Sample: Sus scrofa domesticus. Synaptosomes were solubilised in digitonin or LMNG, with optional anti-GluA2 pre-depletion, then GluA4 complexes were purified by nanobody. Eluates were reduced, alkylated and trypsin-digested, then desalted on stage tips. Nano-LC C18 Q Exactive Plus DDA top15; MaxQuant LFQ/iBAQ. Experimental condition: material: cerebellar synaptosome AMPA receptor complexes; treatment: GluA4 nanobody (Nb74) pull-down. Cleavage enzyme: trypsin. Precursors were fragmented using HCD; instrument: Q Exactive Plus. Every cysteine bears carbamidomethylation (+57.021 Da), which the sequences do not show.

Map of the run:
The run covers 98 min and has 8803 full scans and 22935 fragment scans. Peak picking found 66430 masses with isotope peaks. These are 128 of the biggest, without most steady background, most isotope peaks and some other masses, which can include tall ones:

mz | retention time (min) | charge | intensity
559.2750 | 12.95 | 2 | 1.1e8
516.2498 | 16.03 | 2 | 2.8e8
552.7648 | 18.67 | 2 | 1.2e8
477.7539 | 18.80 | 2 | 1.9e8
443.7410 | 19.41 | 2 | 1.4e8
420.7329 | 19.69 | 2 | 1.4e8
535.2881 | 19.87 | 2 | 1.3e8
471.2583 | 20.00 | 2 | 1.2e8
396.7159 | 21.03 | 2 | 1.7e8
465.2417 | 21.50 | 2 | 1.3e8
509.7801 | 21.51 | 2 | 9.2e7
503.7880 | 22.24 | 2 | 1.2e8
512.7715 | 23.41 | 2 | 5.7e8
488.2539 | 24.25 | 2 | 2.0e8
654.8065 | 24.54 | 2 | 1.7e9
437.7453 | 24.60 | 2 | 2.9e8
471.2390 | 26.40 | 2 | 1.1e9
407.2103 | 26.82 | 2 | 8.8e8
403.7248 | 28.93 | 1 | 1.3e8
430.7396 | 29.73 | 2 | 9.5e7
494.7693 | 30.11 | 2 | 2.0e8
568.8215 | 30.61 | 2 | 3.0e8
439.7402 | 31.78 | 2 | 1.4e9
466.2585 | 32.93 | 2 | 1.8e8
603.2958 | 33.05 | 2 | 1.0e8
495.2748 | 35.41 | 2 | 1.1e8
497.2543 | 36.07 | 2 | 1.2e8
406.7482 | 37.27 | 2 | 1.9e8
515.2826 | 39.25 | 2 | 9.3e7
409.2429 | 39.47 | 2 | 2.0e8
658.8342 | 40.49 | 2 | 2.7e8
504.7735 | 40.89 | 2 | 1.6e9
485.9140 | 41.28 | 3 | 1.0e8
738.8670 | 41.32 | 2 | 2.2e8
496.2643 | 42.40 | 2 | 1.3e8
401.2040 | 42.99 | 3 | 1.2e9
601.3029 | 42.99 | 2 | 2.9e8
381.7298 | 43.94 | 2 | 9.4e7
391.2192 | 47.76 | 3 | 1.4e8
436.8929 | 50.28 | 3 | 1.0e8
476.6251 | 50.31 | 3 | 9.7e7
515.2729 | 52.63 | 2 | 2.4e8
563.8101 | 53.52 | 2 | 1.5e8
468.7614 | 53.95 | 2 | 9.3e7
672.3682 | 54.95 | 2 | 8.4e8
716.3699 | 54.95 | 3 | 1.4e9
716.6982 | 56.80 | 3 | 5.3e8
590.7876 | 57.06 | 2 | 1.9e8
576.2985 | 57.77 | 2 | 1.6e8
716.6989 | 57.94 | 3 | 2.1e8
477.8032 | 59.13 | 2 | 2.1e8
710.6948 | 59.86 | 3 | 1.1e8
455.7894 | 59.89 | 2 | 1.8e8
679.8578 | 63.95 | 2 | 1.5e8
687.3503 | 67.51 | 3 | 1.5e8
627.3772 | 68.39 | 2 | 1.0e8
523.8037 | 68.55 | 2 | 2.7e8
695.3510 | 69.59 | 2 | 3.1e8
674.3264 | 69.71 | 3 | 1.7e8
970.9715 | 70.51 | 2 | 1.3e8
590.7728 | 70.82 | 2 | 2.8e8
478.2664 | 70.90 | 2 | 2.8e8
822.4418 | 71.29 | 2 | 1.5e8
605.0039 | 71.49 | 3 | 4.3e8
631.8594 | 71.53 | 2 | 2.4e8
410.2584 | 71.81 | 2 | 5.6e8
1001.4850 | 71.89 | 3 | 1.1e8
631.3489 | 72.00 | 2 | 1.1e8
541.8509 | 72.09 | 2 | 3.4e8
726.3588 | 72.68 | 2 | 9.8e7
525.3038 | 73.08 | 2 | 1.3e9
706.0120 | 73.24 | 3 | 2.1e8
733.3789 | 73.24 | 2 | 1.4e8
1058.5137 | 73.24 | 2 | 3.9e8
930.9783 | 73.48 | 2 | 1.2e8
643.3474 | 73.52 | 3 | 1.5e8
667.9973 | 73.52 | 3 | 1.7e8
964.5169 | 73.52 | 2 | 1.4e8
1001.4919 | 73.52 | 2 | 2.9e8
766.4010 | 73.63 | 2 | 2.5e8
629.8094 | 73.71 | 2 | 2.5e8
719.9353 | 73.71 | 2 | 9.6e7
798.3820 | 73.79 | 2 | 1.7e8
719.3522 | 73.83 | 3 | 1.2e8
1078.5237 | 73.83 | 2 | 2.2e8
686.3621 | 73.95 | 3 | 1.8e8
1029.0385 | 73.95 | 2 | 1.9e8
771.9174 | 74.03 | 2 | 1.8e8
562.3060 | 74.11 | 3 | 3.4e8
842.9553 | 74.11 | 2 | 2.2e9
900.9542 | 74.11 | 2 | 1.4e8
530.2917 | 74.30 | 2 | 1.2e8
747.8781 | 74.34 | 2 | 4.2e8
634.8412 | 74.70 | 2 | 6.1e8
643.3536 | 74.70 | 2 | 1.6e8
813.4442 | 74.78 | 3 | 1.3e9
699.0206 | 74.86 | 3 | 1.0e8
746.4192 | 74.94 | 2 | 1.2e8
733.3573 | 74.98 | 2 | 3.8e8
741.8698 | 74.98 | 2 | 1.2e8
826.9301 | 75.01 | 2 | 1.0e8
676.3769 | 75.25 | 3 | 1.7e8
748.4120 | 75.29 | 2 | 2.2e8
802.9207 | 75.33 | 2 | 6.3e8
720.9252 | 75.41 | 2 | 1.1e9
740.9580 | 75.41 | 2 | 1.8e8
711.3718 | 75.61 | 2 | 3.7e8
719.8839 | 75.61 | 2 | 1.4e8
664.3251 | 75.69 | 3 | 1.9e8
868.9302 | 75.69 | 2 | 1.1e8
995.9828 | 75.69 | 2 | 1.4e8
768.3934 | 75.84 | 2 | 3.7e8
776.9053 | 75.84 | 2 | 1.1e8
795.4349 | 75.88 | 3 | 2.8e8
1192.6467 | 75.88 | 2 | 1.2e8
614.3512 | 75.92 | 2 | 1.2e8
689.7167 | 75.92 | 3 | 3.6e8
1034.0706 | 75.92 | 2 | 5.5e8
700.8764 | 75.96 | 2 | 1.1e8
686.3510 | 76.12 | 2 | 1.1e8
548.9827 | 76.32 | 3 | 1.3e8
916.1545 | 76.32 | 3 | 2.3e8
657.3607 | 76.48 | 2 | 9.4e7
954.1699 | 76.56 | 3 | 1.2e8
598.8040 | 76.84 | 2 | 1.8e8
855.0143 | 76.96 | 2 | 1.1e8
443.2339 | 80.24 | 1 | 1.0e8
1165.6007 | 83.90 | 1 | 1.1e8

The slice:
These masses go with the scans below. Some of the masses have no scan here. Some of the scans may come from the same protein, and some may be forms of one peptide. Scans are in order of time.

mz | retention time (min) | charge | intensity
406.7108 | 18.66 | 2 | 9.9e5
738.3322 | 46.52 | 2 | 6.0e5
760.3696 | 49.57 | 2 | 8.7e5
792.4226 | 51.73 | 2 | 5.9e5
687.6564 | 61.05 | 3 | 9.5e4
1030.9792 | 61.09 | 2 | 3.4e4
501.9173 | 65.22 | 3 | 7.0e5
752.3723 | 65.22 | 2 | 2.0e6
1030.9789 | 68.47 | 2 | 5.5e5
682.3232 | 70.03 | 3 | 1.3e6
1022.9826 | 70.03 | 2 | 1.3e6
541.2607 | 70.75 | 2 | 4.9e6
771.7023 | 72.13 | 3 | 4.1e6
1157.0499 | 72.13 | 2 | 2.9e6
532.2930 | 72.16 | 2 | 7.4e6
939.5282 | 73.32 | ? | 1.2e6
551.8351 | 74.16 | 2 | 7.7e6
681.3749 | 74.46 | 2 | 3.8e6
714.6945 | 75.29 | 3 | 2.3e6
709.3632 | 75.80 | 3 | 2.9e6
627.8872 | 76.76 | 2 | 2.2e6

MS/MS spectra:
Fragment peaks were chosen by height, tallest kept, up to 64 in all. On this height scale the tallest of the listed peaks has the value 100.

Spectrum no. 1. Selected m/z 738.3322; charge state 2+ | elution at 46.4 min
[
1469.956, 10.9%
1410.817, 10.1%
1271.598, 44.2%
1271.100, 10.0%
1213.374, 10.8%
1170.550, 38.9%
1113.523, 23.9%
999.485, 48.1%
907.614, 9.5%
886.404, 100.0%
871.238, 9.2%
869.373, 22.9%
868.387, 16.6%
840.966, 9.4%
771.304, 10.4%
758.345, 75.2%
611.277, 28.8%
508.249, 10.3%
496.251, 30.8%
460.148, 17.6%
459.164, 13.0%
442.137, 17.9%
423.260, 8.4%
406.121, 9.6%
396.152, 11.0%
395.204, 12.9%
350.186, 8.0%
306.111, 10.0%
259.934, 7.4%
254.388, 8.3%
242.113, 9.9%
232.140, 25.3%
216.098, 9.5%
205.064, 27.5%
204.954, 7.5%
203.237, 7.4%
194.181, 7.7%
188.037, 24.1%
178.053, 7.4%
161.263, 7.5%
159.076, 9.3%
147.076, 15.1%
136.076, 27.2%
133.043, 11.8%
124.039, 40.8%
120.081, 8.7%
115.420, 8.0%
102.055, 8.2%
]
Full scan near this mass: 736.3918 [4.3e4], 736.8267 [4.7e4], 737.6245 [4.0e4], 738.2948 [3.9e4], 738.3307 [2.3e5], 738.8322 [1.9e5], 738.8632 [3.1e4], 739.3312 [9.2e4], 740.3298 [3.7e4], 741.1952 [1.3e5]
Candidates, best first:
- GM[Oxidation]TGNIQFDTYGR, probability 99%
Assigned peaks:
232.140  y2
395.204  y3
496.251  y4
611.277  y5
758.345  y6
886.404  y7
999.485  y8
1113.523  y9
1170.550  y10
1271.598  y11
205.064  b2
306.111  b3
868.387  y7-H2O
869.373  y7-NH3
242.113  b3-CH4SO
459.164  b5-H2O
460.148  b5-NH3
159.076  internal TG
120.081  immonium F
136.076  immonium Y

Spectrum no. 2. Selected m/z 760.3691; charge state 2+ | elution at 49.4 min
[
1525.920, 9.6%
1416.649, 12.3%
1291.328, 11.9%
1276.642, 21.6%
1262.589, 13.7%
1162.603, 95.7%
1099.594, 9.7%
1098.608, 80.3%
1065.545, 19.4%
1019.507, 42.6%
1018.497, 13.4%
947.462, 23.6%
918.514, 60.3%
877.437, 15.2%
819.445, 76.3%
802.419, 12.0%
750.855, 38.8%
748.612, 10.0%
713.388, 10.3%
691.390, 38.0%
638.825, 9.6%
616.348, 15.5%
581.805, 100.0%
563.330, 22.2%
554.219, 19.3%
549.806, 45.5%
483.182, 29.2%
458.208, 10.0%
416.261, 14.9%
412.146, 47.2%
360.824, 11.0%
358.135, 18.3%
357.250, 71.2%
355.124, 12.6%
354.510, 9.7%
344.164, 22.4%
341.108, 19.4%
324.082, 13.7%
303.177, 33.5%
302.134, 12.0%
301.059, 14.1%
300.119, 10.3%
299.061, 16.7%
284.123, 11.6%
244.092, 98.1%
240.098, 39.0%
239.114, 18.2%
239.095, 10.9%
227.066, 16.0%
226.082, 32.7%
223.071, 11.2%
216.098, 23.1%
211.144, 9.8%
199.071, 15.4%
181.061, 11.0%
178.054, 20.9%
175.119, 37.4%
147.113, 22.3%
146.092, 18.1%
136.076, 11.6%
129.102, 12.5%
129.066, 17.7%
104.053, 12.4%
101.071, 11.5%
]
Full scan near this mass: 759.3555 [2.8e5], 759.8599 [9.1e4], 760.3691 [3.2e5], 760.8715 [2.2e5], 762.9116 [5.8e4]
Candidates, best first:
- NENPM[Oxidation]VQQFIQR, probability 99%
Assigned peaks:
175.119  y1
303.177  y2
416.261  y3
563.330  y4
691.390  y5
819.445  y6
918.514  y7
1065.545  y8
1162.603  y9
581.805  y9^2+
1276.642  y10
638.825  y10^2+
244.092  b2
358.135  b3
802.419  y6-NH3
1098.608  y9-CH4SO
549.806  y9-CH4SO^2+
226.082  b2-H2O
227.066  b2-NH3
341.108  b3-NH3
216.098  a2
344.164  internal PM[Oxidation]V
458.208  internal NPM[Oxidation]V
101.071  immonium Q
104.053  immonium M

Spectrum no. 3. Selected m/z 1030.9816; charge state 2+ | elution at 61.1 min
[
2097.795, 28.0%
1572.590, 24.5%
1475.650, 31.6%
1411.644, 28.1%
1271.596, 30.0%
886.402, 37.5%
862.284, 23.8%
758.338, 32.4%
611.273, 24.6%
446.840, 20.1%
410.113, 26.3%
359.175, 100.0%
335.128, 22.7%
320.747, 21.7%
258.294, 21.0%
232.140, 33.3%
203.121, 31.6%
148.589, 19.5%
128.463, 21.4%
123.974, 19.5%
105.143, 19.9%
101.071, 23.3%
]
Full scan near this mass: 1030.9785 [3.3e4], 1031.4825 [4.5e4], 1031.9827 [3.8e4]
Relative to scan 1, the neutral mass is about 585.30 Da heavier. Shared peaks include scan 1's y2, y5, y6, y7 and y11.
Candidates, best first:
- MVQVQGM[Oxidation]TGNIQFDTYGR, probability 90%
Assigned peaks:
232.140  y2
611.273  y5
758.338  y6
886.402  y7
1271.596  y11
1475.650  y13
359.175  b3
1411.644  y13-CH4SO
203.121  a2
101.071  immonium Q

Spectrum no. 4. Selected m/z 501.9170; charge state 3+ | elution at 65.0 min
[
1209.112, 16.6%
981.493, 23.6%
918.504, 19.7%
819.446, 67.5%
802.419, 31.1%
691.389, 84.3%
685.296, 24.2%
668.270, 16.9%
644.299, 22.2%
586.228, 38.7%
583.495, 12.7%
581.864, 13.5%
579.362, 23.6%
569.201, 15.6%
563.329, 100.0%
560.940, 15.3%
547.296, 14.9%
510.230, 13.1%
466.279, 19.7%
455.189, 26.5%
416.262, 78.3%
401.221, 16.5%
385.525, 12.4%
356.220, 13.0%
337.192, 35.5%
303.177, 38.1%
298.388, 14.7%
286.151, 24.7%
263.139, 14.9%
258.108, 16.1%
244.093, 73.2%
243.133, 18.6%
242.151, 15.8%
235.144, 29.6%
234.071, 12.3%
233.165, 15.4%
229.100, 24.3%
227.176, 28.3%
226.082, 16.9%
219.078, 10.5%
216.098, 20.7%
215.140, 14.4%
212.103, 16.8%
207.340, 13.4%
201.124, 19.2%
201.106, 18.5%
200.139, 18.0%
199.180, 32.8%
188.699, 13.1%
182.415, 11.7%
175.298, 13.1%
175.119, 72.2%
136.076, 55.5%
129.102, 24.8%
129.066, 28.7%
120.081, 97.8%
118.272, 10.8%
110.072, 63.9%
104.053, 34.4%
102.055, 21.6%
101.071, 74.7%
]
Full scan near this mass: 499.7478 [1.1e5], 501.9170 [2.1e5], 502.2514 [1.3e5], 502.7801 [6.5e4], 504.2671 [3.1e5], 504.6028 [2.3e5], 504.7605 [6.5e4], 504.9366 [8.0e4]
Compared with scan 2, this peptide measures about 15.99 Da lighter. Recurring here: that scan's b2, y1, y2, y3, y4, y5 and y6.
Candidates, best first:
- NENPMVQQFIQR, probability 99%
Assigned peaks:
175.119  y1
303.177  y2
416.262  y3
563.329  y4
691.389  y5
819.446  y6
244.093  b2
455.189  b4
586.228  b5
685.296  b6
286.151  y2-NH3
802.419  y6-NH3
226.082  b2-H2O
569.201  b5-NH3
668.270  b6-NH3
216.098  a2
201.106  internal PM-CO
212.103  internal NP
229.100  internal PM
242.151  internal IQ
101.071  immonium Q
102.055  immonium E
104.053  immonium M
120.081  immonium F

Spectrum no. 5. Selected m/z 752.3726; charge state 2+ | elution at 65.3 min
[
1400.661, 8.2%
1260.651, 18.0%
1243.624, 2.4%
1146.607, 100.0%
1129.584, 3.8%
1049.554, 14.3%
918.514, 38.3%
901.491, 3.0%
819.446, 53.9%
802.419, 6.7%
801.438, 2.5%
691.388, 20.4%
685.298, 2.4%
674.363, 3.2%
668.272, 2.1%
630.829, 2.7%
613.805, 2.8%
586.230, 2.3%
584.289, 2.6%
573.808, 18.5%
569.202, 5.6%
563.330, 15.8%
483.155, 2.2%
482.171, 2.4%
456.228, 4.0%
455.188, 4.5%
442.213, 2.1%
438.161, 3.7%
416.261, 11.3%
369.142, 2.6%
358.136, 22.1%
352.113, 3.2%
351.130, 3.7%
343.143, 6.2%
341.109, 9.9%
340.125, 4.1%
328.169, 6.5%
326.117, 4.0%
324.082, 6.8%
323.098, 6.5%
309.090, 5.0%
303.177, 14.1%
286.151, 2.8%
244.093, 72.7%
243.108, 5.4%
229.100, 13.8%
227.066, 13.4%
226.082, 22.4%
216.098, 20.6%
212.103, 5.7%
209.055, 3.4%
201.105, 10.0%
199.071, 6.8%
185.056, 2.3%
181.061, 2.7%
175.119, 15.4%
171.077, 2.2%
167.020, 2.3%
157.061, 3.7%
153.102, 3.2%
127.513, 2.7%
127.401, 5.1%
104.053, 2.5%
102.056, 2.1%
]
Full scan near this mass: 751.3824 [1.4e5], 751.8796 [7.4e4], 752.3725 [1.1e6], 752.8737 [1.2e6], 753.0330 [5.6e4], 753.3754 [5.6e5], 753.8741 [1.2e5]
Same neutral mass as scan 4, in a different charge state and at about the same time. The peaks in common include that scan's b5, b6, y1, y2, y3, y4, y5 and y6.
Candidates, best first:
- NENPMVQQFIQR, probability 99%
Assigned peaks:
175.119  y1
303.177  y2
416.261  y3
563.330  y4
691.388  y5
819.446  y6
918.514  y7
1049.554  y8
1146.607  y9
573.808  y9^2+
1260.651  y10
630.829  y10^2+
244.093  b2
358.136  b3
455.188  b4
586.230  b5
685.298  b6
286.151  y2-NH3
674.363  y5-NH3
802.419  y6-NH3
901.491  y7-NH3
1129.584  y9-NH3
1243.624  y10-NH3
226.082  b2-H2O
227.066  b2-NH3
340.125  b3-H2O
341.109  b3-NH3
438.161  b4-NH3
569.202  b5-NH3
668.272  b6-NH3
216.098  a2
201.105  internal PM-CO
212.103  internal NP
229.100  internal PM
328.169  internal PMV
343.143  internal NPM
442.213  internal NPMV
456.228  internal PMVQ
584.289  internal PMVQQ
102.056  immonium E
104.053  immonium M

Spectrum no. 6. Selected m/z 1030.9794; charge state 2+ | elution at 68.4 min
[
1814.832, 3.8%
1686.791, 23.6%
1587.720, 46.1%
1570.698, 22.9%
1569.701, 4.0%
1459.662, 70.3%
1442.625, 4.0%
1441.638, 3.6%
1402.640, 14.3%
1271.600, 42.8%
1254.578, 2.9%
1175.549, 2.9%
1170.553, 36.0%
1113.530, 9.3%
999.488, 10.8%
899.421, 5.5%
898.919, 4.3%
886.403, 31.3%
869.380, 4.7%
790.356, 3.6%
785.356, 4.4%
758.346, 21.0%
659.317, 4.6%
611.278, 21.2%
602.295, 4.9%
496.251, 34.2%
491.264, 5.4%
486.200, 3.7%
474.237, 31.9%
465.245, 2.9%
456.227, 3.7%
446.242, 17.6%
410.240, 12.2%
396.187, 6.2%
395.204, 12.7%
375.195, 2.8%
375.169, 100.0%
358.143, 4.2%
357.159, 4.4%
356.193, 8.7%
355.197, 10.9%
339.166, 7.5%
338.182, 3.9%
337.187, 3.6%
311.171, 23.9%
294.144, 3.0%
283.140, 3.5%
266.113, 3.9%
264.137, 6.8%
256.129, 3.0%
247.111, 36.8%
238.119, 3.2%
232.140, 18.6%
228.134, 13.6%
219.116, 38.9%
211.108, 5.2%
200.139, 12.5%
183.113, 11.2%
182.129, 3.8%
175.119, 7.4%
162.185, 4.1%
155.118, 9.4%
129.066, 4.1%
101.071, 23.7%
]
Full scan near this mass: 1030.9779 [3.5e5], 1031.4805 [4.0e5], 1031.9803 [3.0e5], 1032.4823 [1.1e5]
The same precursor as scan 3, but 7 min later. A modification may sit on another residue here, which would move the fragments between the two sites. Recurring here: that scan's y2, y5, y6, y7 and y11.
Candidates, best first:
- M[Oxidation]VQVQGMTGNIQFDTYGR, probability 99%
Assigned peaks:
175.119  y1
232.140  y2
395.204  y3
496.251  y4
611.278  y5
758.346  y6
886.403  y7
999.488  y8
1113.530  y9
1170.553  y10
1271.600  y11
1402.640  y12
1459.662  y13
1587.720  y14
1686.791  y15
1814.832  y16
247.111  b2
375.169  b3
474.237  b4
602.295  b5
659.317  b6
790.356  b7
1175.549  b11
869.380  y7-NH3
1254.578  y11-NH3
1442.625  y13-NH3
1569.701  y14-H2O
1570.698  y14-NH3
785.356  y14-H2O^2+
898.919  y16-H2O^2+
899.421  y16-NH3^2+
183.113  b2-CH4SO
311.171  b3-CH4SO
357.159  b3-H2O
358.143  b3-NH3
410.240  b4-CH4SO
456.227  b4-H2O
219.116  a2
446.242  a4
200.139  internal VQ-CO
228.134  internal VQ
356.193  internal QVQ
101.071  immonium Q

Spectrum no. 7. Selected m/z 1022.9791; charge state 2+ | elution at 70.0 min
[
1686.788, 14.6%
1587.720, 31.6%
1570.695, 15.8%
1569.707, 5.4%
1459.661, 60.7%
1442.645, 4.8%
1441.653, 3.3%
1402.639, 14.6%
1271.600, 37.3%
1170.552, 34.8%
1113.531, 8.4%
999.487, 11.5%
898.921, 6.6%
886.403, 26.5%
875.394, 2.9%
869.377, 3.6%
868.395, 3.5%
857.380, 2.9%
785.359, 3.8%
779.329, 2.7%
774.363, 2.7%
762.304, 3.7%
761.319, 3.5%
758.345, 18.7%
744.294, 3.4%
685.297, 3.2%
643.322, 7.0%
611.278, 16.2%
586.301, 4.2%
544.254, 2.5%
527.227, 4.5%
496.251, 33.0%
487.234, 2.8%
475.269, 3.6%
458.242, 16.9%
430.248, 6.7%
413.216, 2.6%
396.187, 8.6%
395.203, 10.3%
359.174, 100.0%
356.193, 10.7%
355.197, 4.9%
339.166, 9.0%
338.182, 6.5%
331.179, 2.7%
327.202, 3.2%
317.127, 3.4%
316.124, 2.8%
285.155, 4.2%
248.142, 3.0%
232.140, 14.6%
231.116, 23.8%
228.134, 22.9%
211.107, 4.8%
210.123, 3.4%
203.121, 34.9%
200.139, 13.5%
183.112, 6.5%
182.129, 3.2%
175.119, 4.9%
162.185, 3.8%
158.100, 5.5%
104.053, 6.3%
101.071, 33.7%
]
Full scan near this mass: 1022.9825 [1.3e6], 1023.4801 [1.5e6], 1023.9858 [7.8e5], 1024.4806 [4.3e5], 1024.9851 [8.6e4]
Relative to scan 6, the neutral mass is about 16.00 Da lighter. Recurring here: that scan's y8, y9, y10, y11, y12, y13, y14 and y15. Shifted by that mass: that scan's b2 to 231.116, b3 to 359.174, b4 to 458.242, b5 to 586.301, b6 to 643.322.
Candidates, best first:
- MVQVQGMTGNIQFDTYGR, probability 99%
Assigned peaks:
175.119  y1
232.140  y2
395.203  y3
496.251  y4
611.278  y5
758.345  y6
886.403  y7
999.487  y8
1113.531  y9
1170.552  y10
1271.600  y11
1402.639  y12
1459.661  y13
1587.720  y14
1686.788  y15
231.116  b2
359.174  b3
458.242  b4
586.301  b5
643.322  b6
774.363  b7
868.395  y7-H2O
869.377  y7-NH3
1441.653  y13-H2O
1442.645  y13-NH3
1569.707  y14-H2O
1570.695  y14-NH3
785.359  y14-H2O^2+
898.921  y16-H2O^2+
203.121  a2
331.179  a3
430.248  a4
200.139  internal VQ-CO
228.134  internal VQ
285.155  internal VQG
317.127  internal QGM
327.202  internal VQV
356.193  internal QVQ
413.216  internal QVQG
101.071  immonium Q
104.053  immonium M

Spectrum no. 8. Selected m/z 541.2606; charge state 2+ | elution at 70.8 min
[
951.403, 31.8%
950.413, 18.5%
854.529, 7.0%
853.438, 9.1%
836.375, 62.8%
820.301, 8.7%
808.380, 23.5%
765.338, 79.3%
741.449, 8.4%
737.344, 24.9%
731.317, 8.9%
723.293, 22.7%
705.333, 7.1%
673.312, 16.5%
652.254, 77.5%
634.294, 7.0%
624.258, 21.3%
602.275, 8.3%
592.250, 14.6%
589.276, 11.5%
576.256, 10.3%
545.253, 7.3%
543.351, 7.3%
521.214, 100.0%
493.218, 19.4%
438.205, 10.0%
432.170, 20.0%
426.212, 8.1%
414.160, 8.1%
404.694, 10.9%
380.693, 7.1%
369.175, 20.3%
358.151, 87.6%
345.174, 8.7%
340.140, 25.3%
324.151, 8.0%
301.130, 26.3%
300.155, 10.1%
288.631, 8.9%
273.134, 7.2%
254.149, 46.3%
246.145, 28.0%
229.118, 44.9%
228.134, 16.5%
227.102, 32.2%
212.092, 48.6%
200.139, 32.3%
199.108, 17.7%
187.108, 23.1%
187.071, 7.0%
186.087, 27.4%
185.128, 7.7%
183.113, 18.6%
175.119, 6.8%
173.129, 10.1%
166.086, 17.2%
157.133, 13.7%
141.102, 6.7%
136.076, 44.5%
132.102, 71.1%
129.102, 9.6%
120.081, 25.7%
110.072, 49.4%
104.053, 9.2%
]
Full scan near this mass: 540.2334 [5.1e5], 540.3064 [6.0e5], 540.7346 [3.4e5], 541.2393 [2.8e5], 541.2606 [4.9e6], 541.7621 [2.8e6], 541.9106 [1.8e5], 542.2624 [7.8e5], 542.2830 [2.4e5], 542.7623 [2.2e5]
Candidates, best first:
- GYHYMLANL, probability 99%
Assigned peaks:
132.102  y1
246.145  y2
358.151  b3
521.214  b4
652.254  b5
765.338  b6
836.375  b7
950.413  b8
228.134  y2-H2O
229.118  y2-NH3
300.155  y3-NH3
340.140  b3-H2O
493.218  a4
624.258  a5
737.344  a6
808.380  a7
157.133  internal LA-CO
185.128  internal LA
186.087  internal AN
273.134  internal YH-CO
301.130  internal YH
432.170  internal HYM
545.253  internal HYML
104.053  immonium M
110.072  immonium H
136.076  immonium Y

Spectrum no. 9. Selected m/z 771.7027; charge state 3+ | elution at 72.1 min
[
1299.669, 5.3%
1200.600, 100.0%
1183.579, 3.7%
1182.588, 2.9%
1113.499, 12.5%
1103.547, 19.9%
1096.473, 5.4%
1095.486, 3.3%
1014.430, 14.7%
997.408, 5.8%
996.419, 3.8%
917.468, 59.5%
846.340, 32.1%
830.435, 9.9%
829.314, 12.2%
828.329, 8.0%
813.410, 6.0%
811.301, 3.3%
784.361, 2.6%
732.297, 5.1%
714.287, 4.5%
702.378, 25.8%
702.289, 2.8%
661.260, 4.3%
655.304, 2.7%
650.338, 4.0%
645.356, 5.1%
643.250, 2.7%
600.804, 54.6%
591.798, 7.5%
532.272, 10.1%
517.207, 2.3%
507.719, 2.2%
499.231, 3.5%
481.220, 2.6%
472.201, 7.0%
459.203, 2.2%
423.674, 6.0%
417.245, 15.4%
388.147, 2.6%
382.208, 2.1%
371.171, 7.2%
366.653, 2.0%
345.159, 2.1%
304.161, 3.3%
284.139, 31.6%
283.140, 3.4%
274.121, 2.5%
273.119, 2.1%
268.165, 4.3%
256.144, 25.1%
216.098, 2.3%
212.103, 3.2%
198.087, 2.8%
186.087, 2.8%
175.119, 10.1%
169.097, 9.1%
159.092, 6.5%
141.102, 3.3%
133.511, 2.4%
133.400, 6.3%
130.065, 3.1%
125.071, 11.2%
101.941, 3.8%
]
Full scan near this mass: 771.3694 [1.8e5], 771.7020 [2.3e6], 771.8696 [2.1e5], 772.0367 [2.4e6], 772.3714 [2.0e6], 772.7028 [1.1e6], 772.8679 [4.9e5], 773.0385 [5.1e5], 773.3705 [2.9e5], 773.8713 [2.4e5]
Candidates, best first:
- GSAGDCLANPAVPWSQGIDIER, probability 99%
Assigned peaks:
175.119  y1
304.161  y2
417.245  y3
532.272  y4
645.356  y5
702.378  y6
830.435  y7
917.468  y8
1103.547  y9
1200.600  y10
600.804  y10^2+
1299.669  y11
650.338  y11^2+
216.098  b3
273.119  b4
388.147  b5
661.260  b7
732.297  b8
846.340  b9
1014.430  b11
1113.499  b12
813.410  y7-NH3
1182.588  y10-H2O
1183.579  y10-NH3
591.798  y10-H2O^2+
198.087  b3-H2O
643.250  b7-H2O
714.287  b8-H2O
828.329  b9-H2O
829.314  b9-NH3
996.419  b11-H2O
997.408  b11-NH3
1095.486  b12-H2O
1096.473  b12-NH3
141.102  internal PA-CO
169.097  internal PA
186.087  internal AN
212.103  internal NP
256.144  internal PW-CO
268.165  internal PAV
274.121  internal CL
283.140  internal ANP
284.139  internal PW
345.159  internal CLA
371.171  internal PWS
382.208  internal NPAV
459.203  internal CLAN
499.231  internal PWSQ
159.092  immonium W

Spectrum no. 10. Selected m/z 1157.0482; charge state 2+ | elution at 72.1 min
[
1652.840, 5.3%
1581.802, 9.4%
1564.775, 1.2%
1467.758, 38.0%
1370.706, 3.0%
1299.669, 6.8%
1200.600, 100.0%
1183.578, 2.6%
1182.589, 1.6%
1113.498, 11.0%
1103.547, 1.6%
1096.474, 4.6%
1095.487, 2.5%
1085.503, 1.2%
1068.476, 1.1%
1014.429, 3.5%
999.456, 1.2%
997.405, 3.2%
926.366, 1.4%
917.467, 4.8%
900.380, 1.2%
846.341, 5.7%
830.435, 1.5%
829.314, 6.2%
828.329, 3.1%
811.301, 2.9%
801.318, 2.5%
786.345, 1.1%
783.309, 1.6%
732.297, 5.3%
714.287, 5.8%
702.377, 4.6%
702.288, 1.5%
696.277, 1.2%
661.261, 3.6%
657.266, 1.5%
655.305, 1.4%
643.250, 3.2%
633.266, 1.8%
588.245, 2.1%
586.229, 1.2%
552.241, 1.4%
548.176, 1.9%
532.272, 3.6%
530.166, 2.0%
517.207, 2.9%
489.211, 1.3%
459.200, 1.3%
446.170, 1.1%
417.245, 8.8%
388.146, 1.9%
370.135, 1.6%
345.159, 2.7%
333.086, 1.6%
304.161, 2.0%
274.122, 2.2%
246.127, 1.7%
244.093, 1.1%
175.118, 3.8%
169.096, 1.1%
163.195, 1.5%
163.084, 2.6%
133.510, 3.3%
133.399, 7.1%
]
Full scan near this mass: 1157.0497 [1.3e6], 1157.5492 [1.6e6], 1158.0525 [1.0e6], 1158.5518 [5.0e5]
Same neutral mass as scan 9, in a different charge state and at about the same time. Shared peaks include scan 9's y3, y4, y6, y7, y8, y9, y10 and y11.
Candidates, best first:
- GSAGDCLANPAVPWSQGIDIER, probability 99%
Assigned peaks:
175.118  y1
304.161  y2
417.245  y3
532.272  y4
702.377  y6
830.435  y7
917.467  y8
1103.547  y9
1200.600  y10
1299.669  y11
1370.706  y12
1467.758  y13
1581.802  y14
1652.840  y15
388.146  b5
548.176  b6
661.261  b7
732.297  b8
846.341  b9
1014.429  b11
1113.498  b12
1182.589  y10-H2O
1183.578  y10-NH3
1564.775  y14-NH3
370.135  b5-H2O
530.166  b6-H2O
643.250  b7-H2O
714.287  b8-H2O
828.329  b9-H2O
829.314  b9-NH3
926.366  b10-NH3
997.405  b11-NH3
1095.487  b12-H2O
1096.474  b12-NH3
633.266  a7
1085.503  a12
169.096  internal PA
244.093  internal AGD
246.127  internal CL-CO
274.122  internal CL
333.086  internal GDC
345.159  internal CLA
446.170  internal GDCL
459.200  internal CLAN

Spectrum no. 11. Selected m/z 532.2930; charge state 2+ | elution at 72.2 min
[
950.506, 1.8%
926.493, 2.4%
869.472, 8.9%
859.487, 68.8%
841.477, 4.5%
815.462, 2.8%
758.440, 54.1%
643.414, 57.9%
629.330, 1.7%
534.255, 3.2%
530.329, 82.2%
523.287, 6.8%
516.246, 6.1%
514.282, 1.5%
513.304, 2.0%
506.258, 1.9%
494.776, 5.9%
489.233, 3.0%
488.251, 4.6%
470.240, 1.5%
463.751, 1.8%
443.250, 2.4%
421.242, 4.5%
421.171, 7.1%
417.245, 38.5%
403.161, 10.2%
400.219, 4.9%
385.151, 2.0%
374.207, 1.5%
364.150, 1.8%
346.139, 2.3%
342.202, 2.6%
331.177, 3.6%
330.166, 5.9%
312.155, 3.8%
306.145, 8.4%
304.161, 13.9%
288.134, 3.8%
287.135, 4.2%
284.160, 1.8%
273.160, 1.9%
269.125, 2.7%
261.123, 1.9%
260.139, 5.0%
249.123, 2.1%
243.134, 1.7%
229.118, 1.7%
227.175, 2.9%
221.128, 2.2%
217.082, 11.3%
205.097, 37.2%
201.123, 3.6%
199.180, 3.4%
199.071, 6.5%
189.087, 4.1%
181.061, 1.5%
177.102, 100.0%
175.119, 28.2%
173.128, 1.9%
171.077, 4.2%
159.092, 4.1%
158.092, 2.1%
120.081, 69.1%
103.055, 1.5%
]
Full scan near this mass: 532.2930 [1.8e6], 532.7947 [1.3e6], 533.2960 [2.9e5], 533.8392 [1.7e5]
Candidates, best first:
- GFTDILLER, probability 99%
Assigned peaks:
175.119  y1
304.161  y2
417.245  y3
530.329  y4
643.414  y5
758.440  y6
859.487  y7
205.097  b2
306.145  b3
421.171  b4
534.255  b5
158.092  y1-NH3
287.135  y2-NH3
400.219  y3-NH3
513.304  y4-NH3
841.477  y7-H2O
421.242  y7-H2O^2+
494.776  y8-H2O^2+
288.134  b3-H2O
403.161  b4-H2O
516.246  b5-H2O
629.330  b6-H2O
177.102  a2
506.258  a5
523.287  prec-H2O^2+
189.087  internal TD-CO
199.071  internal TD-H2O
199.180  internal IL-CO
201.123  internal DI-CO
217.082  internal TD
221.128  internal FT-CO
227.175  internal IL
229.118  internal DI
243.134  internal LE
249.123  internal FT
312.155  internal TDI-H2O
330.166  internal TDI
342.202  internal DIL
346.139  internal FTD-H2O
364.150  internal FTD
443.250  internal TDIL
120.081  immonium F

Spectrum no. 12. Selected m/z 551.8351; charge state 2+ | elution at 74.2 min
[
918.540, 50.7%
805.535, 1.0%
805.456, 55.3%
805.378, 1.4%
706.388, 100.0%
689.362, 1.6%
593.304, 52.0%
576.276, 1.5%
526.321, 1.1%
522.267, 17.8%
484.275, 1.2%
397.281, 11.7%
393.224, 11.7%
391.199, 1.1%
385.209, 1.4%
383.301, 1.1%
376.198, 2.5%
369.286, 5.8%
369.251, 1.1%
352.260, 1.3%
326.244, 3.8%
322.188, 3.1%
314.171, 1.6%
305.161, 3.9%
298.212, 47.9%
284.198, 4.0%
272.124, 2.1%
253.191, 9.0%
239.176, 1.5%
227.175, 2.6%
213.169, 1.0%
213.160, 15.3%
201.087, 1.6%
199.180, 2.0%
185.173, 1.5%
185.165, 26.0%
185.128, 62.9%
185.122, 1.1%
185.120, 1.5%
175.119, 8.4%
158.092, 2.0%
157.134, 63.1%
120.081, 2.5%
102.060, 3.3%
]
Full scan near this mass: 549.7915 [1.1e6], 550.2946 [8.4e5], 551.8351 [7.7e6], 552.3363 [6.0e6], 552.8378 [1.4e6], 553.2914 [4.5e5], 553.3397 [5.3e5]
Candidates, best first:
- AILVIAEAFR, probability 99%
Assigned peaks:
175.119  y1
322.188  y2
393.224  y3
522.267  y4
593.304  y5
706.388  y6
805.456  y7
918.540  y8
185.128  b2
298.212  b3
397.281  b4
158.092  y1-NH3
305.161  y2-NH3
376.198  y3-NH3
576.276  y5-NH3
689.362  y6-NH3
157.134  a2
369.286  a4
185.165  internal LV-CO
199.180  internal IL-CO
201.087  internal AE
213.160  internal LV
227.175  internal IL
272.124  internal AEA
284.198  internal VIA
314.171  internal IAE
326.244  internal ILV
385.209  internal IAEA
120.081  immonium F

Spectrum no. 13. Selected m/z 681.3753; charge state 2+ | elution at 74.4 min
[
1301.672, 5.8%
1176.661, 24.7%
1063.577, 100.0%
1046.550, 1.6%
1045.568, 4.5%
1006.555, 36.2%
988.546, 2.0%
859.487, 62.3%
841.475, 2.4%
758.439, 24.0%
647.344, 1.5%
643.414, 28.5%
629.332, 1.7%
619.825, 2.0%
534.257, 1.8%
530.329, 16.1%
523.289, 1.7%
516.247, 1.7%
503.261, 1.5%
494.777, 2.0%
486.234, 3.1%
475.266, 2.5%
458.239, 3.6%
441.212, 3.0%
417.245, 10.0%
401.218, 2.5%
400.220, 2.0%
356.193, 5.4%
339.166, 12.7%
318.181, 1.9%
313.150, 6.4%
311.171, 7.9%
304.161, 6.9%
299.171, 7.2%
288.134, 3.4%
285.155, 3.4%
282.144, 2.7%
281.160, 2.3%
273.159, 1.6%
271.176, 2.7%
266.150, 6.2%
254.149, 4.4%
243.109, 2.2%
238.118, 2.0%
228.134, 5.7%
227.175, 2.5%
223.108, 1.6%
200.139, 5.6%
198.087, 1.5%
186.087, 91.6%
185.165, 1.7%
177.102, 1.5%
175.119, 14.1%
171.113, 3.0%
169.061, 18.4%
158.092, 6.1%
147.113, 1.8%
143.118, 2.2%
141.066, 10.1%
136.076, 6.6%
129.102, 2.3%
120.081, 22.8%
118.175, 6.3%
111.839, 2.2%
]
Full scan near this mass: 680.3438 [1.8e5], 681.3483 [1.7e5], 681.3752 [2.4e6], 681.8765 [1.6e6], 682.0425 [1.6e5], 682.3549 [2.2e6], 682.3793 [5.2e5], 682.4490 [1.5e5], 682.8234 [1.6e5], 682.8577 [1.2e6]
Relative to scan 11, the neutral mass is about 298.16 Da heavier. The peaks in common include that scan's y1, y2, y3, y4, y5, y6 and y7. Moved by the same mass: scan 11's b2 to 503.261 (b5 here).
Candidates, best first:
- ANLGFTDILLER, probability 99%
Assigned peaks:
175.119  y1
304.161  y2
417.245  y3
530.329  y4
643.414  y5
758.439  y6
859.487  y7
1006.555  y8
1063.577  y9
1176.661  y10
186.087  b2
299.171  b3
356.193  b4
503.261  b5
400.220  y3-NH3
841.475  y7-H2O
988.546  y8-H2O
494.777  y8-H2O^2+
1045.568  y9-H2O
1046.550  y9-NH3
523.289  y9-H2O^2+
169.061  b2-NH3
281.160  b3-H2O
282.144  b3-NH3
339.166  b4-NH3
486.234  b5-NH3
158.092  a2
271.176  a3
475.266  a5
143.118  internal LG-CO
171.113  internal LG
200.139  internal NL-CO
227.175  internal IL
228.134  internal NL
285.155  internal NLG
318.181  internal LGF
120.081  immonium F

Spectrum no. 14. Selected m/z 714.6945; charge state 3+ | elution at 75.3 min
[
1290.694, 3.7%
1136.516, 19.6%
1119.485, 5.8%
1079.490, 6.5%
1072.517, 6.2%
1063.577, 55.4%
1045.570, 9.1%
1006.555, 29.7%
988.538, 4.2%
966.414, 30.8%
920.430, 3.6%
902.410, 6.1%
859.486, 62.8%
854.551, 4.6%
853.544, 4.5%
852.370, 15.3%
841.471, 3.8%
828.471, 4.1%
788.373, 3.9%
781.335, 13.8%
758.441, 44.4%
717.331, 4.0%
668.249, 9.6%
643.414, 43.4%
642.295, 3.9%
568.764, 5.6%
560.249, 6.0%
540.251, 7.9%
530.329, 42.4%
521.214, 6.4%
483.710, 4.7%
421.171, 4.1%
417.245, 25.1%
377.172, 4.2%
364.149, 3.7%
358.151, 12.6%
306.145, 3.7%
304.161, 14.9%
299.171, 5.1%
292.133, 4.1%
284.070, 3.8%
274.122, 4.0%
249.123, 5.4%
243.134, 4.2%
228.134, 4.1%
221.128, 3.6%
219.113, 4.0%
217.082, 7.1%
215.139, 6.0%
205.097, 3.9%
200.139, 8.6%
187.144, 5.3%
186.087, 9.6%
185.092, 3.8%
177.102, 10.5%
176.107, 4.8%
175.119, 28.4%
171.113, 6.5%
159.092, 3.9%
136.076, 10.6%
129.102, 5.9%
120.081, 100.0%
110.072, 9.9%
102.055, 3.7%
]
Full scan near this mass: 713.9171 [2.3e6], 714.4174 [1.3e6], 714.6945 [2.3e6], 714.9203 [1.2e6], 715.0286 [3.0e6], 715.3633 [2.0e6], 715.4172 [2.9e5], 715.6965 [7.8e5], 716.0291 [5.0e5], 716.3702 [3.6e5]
Against scan 13, the neutral mass is about 780.33 Da heavier. The peaks in common include scan 13's y2, y3, y4, y5, y6, y7, y8 and y9. Shifted by that mass: that scan's b2 to 966.414 (b8 here), b3 to 1079.490 (b9 here), b4 to 1136.516 (b10 here).
Candidates, best first:
- GYHYM[Oxidation]LANLGFTDILLER, probability 99%
Assigned peaks:
175.119  y1
304.161  y2
417.245  y3
530.329  y4
643.414  y5
758.441  y6
859.486  y7
1006.555  y8
1063.577  y9
1290.694  y11
358.151  b3
521.214  b4
668.249  b5
781.335  b6
852.370  b7
966.414  b8
483.710  b8^2+
1079.490  b9
540.251  b9^2+
1136.516  b10
568.764  b10^2+
642.295  b11^2+
841.471  y7-H2O
988.538  y8-H2O
1045.570  y9-H2O
717.331  b6-CH4SO
788.373  b7-CH4SO
902.410  b8-CH4SO
1072.517  b10-CH4SO
1119.485  b10-NH3
560.249  b10-NH3^2+
171.113  internal LG
177.102  internal GF-CO
186.087  internal AN
200.139  internal NL-CO
205.097  internal GF
215.139  internal LE-CO
217.082  internal TD
221.128  internal FT-CO
228.134  internal NL
243.134  internal LE
249.123  internal FT
299.171  internal LAN
306.145  internal GFT
364.149  internal FTD
421.171  internal GFTD
102.055  immonium E
110.072  immonium H
120.081  immonium F
136.076  immonium Y

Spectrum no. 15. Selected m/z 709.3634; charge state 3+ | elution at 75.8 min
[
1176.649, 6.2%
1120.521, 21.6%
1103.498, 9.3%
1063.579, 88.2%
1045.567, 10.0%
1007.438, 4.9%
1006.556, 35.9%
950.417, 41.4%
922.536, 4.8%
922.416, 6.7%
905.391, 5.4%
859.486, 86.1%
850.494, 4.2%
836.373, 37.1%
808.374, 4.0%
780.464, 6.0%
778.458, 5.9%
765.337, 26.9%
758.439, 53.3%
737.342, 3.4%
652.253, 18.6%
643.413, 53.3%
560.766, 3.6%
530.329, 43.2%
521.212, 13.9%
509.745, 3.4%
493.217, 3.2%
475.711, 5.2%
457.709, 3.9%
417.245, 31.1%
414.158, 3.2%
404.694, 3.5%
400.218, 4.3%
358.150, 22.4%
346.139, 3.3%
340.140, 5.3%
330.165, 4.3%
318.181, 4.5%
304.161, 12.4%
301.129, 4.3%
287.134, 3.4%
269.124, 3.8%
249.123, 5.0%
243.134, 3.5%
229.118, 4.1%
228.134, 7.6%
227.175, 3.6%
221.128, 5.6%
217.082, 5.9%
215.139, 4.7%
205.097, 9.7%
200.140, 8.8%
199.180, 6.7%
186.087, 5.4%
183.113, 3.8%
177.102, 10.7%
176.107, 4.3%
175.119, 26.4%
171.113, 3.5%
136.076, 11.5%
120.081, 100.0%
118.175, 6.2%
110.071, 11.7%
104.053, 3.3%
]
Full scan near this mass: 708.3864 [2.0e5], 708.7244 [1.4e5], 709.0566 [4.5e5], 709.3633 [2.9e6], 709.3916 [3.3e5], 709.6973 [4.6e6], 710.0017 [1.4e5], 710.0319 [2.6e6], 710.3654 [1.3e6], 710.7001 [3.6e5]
Against scan 14, this peptide measures about 15.99 Da lighter. The peaks in common include scan 14's y2, y3, y4, y5, y6, y7, y8 and y9. Moved by the same mass, divided by the ion's charge: that scan's b5 to 652.253, b6 to 765.337, b7 to 836.373, b8 to 950.417, b8^2+ to 475.711.
Candidates, best first:
- GYHYMLANLGFTDILLER, probability 99%
Assigned peaks:
175.119  y1
304.161  y2
417.245  y3
530.329  y4
643.413  y5
758.439  y6
859.486  y7
1006.556  y8
1063.579  y9
1176.649  y10
358.150  b3
521.212  b4
652.253  b5
765.337  b6
836.373  b7
950.417  b8
475.711  b8^2+
1120.521  b10
560.766  b10^2+
287.134  y2-NH3
400.218  y3-NH3
1045.567  y9-H2O
340.140  b3-H2O
1103.498  b10-NH3
493.217  a4
737.342  a6
808.374  a7
922.416  a8
171.113  internal LG
177.102  internal GF-CO
186.087  internal AN
199.180  internal IL-CO
200.140  internal NL-CO
205.097  internal GF
215.139  internal LE-CO
217.082  internal TD
221.128  internal FT-CO
227.175  internal IL
228.134  internal NL
229.118  internal DI
243.134  internal LE
249.123  internal FT
301.129  internal YH
318.181  internal LGF
330.165  internal TDI
104.053  immonium M
110.071  immonium H
120.081  immonium F
136.076  immonium Y

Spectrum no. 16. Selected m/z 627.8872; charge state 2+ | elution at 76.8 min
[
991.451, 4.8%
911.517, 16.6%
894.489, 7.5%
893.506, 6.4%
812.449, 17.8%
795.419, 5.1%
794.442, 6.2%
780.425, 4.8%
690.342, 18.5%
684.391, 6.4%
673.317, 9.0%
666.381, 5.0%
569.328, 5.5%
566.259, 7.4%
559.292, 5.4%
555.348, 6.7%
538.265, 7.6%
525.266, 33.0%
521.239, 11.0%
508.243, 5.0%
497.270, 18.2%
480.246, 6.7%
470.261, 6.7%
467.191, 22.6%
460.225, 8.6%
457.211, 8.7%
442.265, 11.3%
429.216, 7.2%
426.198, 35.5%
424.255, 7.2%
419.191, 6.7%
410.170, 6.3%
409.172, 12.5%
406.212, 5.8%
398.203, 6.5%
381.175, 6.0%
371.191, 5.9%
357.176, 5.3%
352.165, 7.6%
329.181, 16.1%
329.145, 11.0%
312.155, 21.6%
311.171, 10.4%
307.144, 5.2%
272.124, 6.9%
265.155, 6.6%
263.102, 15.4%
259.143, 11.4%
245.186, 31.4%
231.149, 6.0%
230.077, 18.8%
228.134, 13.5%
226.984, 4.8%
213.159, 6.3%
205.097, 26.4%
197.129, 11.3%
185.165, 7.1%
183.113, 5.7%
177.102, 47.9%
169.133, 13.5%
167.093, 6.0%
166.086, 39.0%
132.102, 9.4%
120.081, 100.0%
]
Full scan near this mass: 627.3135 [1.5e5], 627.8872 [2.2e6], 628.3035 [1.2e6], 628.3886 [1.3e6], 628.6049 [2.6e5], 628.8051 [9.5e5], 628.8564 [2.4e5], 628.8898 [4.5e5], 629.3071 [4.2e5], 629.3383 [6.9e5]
Candidates, best first:
- INTILEQVVIL, probability 99%
Assigned peaks:
132.102  y1
245.186  y2
228.134  b2
329.181  b3
442.265  b4
555.348  b5
684.391  b6
812.449  b7
911.517  b8
311.171  b3-H2O
312.155  b3-NH3
424.255  b4-H2O
666.381  b6-H2O
794.442  b7-H2O
795.419  b7-NH3
893.506  b8-H2O
894.489  b8-NH3
357.176  internal EQV
371.191  internal LEQ
470.261  internal LEQV

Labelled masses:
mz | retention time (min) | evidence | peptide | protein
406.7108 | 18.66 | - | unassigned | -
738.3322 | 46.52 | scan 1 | GM[Oxidation]TGNIQFDTYGR | GRIA3
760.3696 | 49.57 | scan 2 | NENPM[Oxidation]VQQFIQR | GRIA3
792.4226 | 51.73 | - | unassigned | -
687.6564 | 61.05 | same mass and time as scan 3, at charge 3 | MVQVQGM[Oxidation]TGNIQFDTYGR | GRIA3
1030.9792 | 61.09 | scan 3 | MVQVQGM[Oxidation]TGNIQFDTYGR | GRIA3
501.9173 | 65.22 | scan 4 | NENPMVQQFIQR | GRIA3
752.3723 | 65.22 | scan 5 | NENPMVQQFIQR | GRIA3
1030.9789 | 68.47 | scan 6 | M[Oxidation]VQVQGMTGNIQFDTYGR | GRIA3
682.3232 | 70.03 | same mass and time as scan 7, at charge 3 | MVQVQGMTGNIQFDTYGR | GRIA3
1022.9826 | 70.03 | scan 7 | MVQVQGMTGNIQFDTYGR | GRIA3
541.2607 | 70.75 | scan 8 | GYHYMLANL | GRIA3
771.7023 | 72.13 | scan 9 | GSAGDCLANPAVPWSQGIDIER | GRIA3
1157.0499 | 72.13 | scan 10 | GSAGDCLANPAVPWSQGIDIER | GRIA3
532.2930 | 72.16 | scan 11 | GFTDILLER | GRIA3
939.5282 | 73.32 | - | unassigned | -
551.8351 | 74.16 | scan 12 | AILVIAEAFR | GRIA3
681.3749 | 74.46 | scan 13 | ANLGFTDILLER | GRIA3
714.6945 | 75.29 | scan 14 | GYHYM[Oxidation]LANLGFTDILLER | GRIA3
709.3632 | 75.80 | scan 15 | GYHYMLANLGFTDILLER | GRIA3
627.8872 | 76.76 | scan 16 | INTILEQVVIL | GRIA3

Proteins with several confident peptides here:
- Scans 1, 2, 3, 4, 5, 6, 7, 8, 9, 10, 11, 12, 13, 14, 15 and 16: 10 peptides of Glutamate receptor (GRIA3, A0A4X1W0Q9). These scans cover residues 226-236, 242-259, 275-286, 313-322, 335-356 and 360-377 of its 894 residues.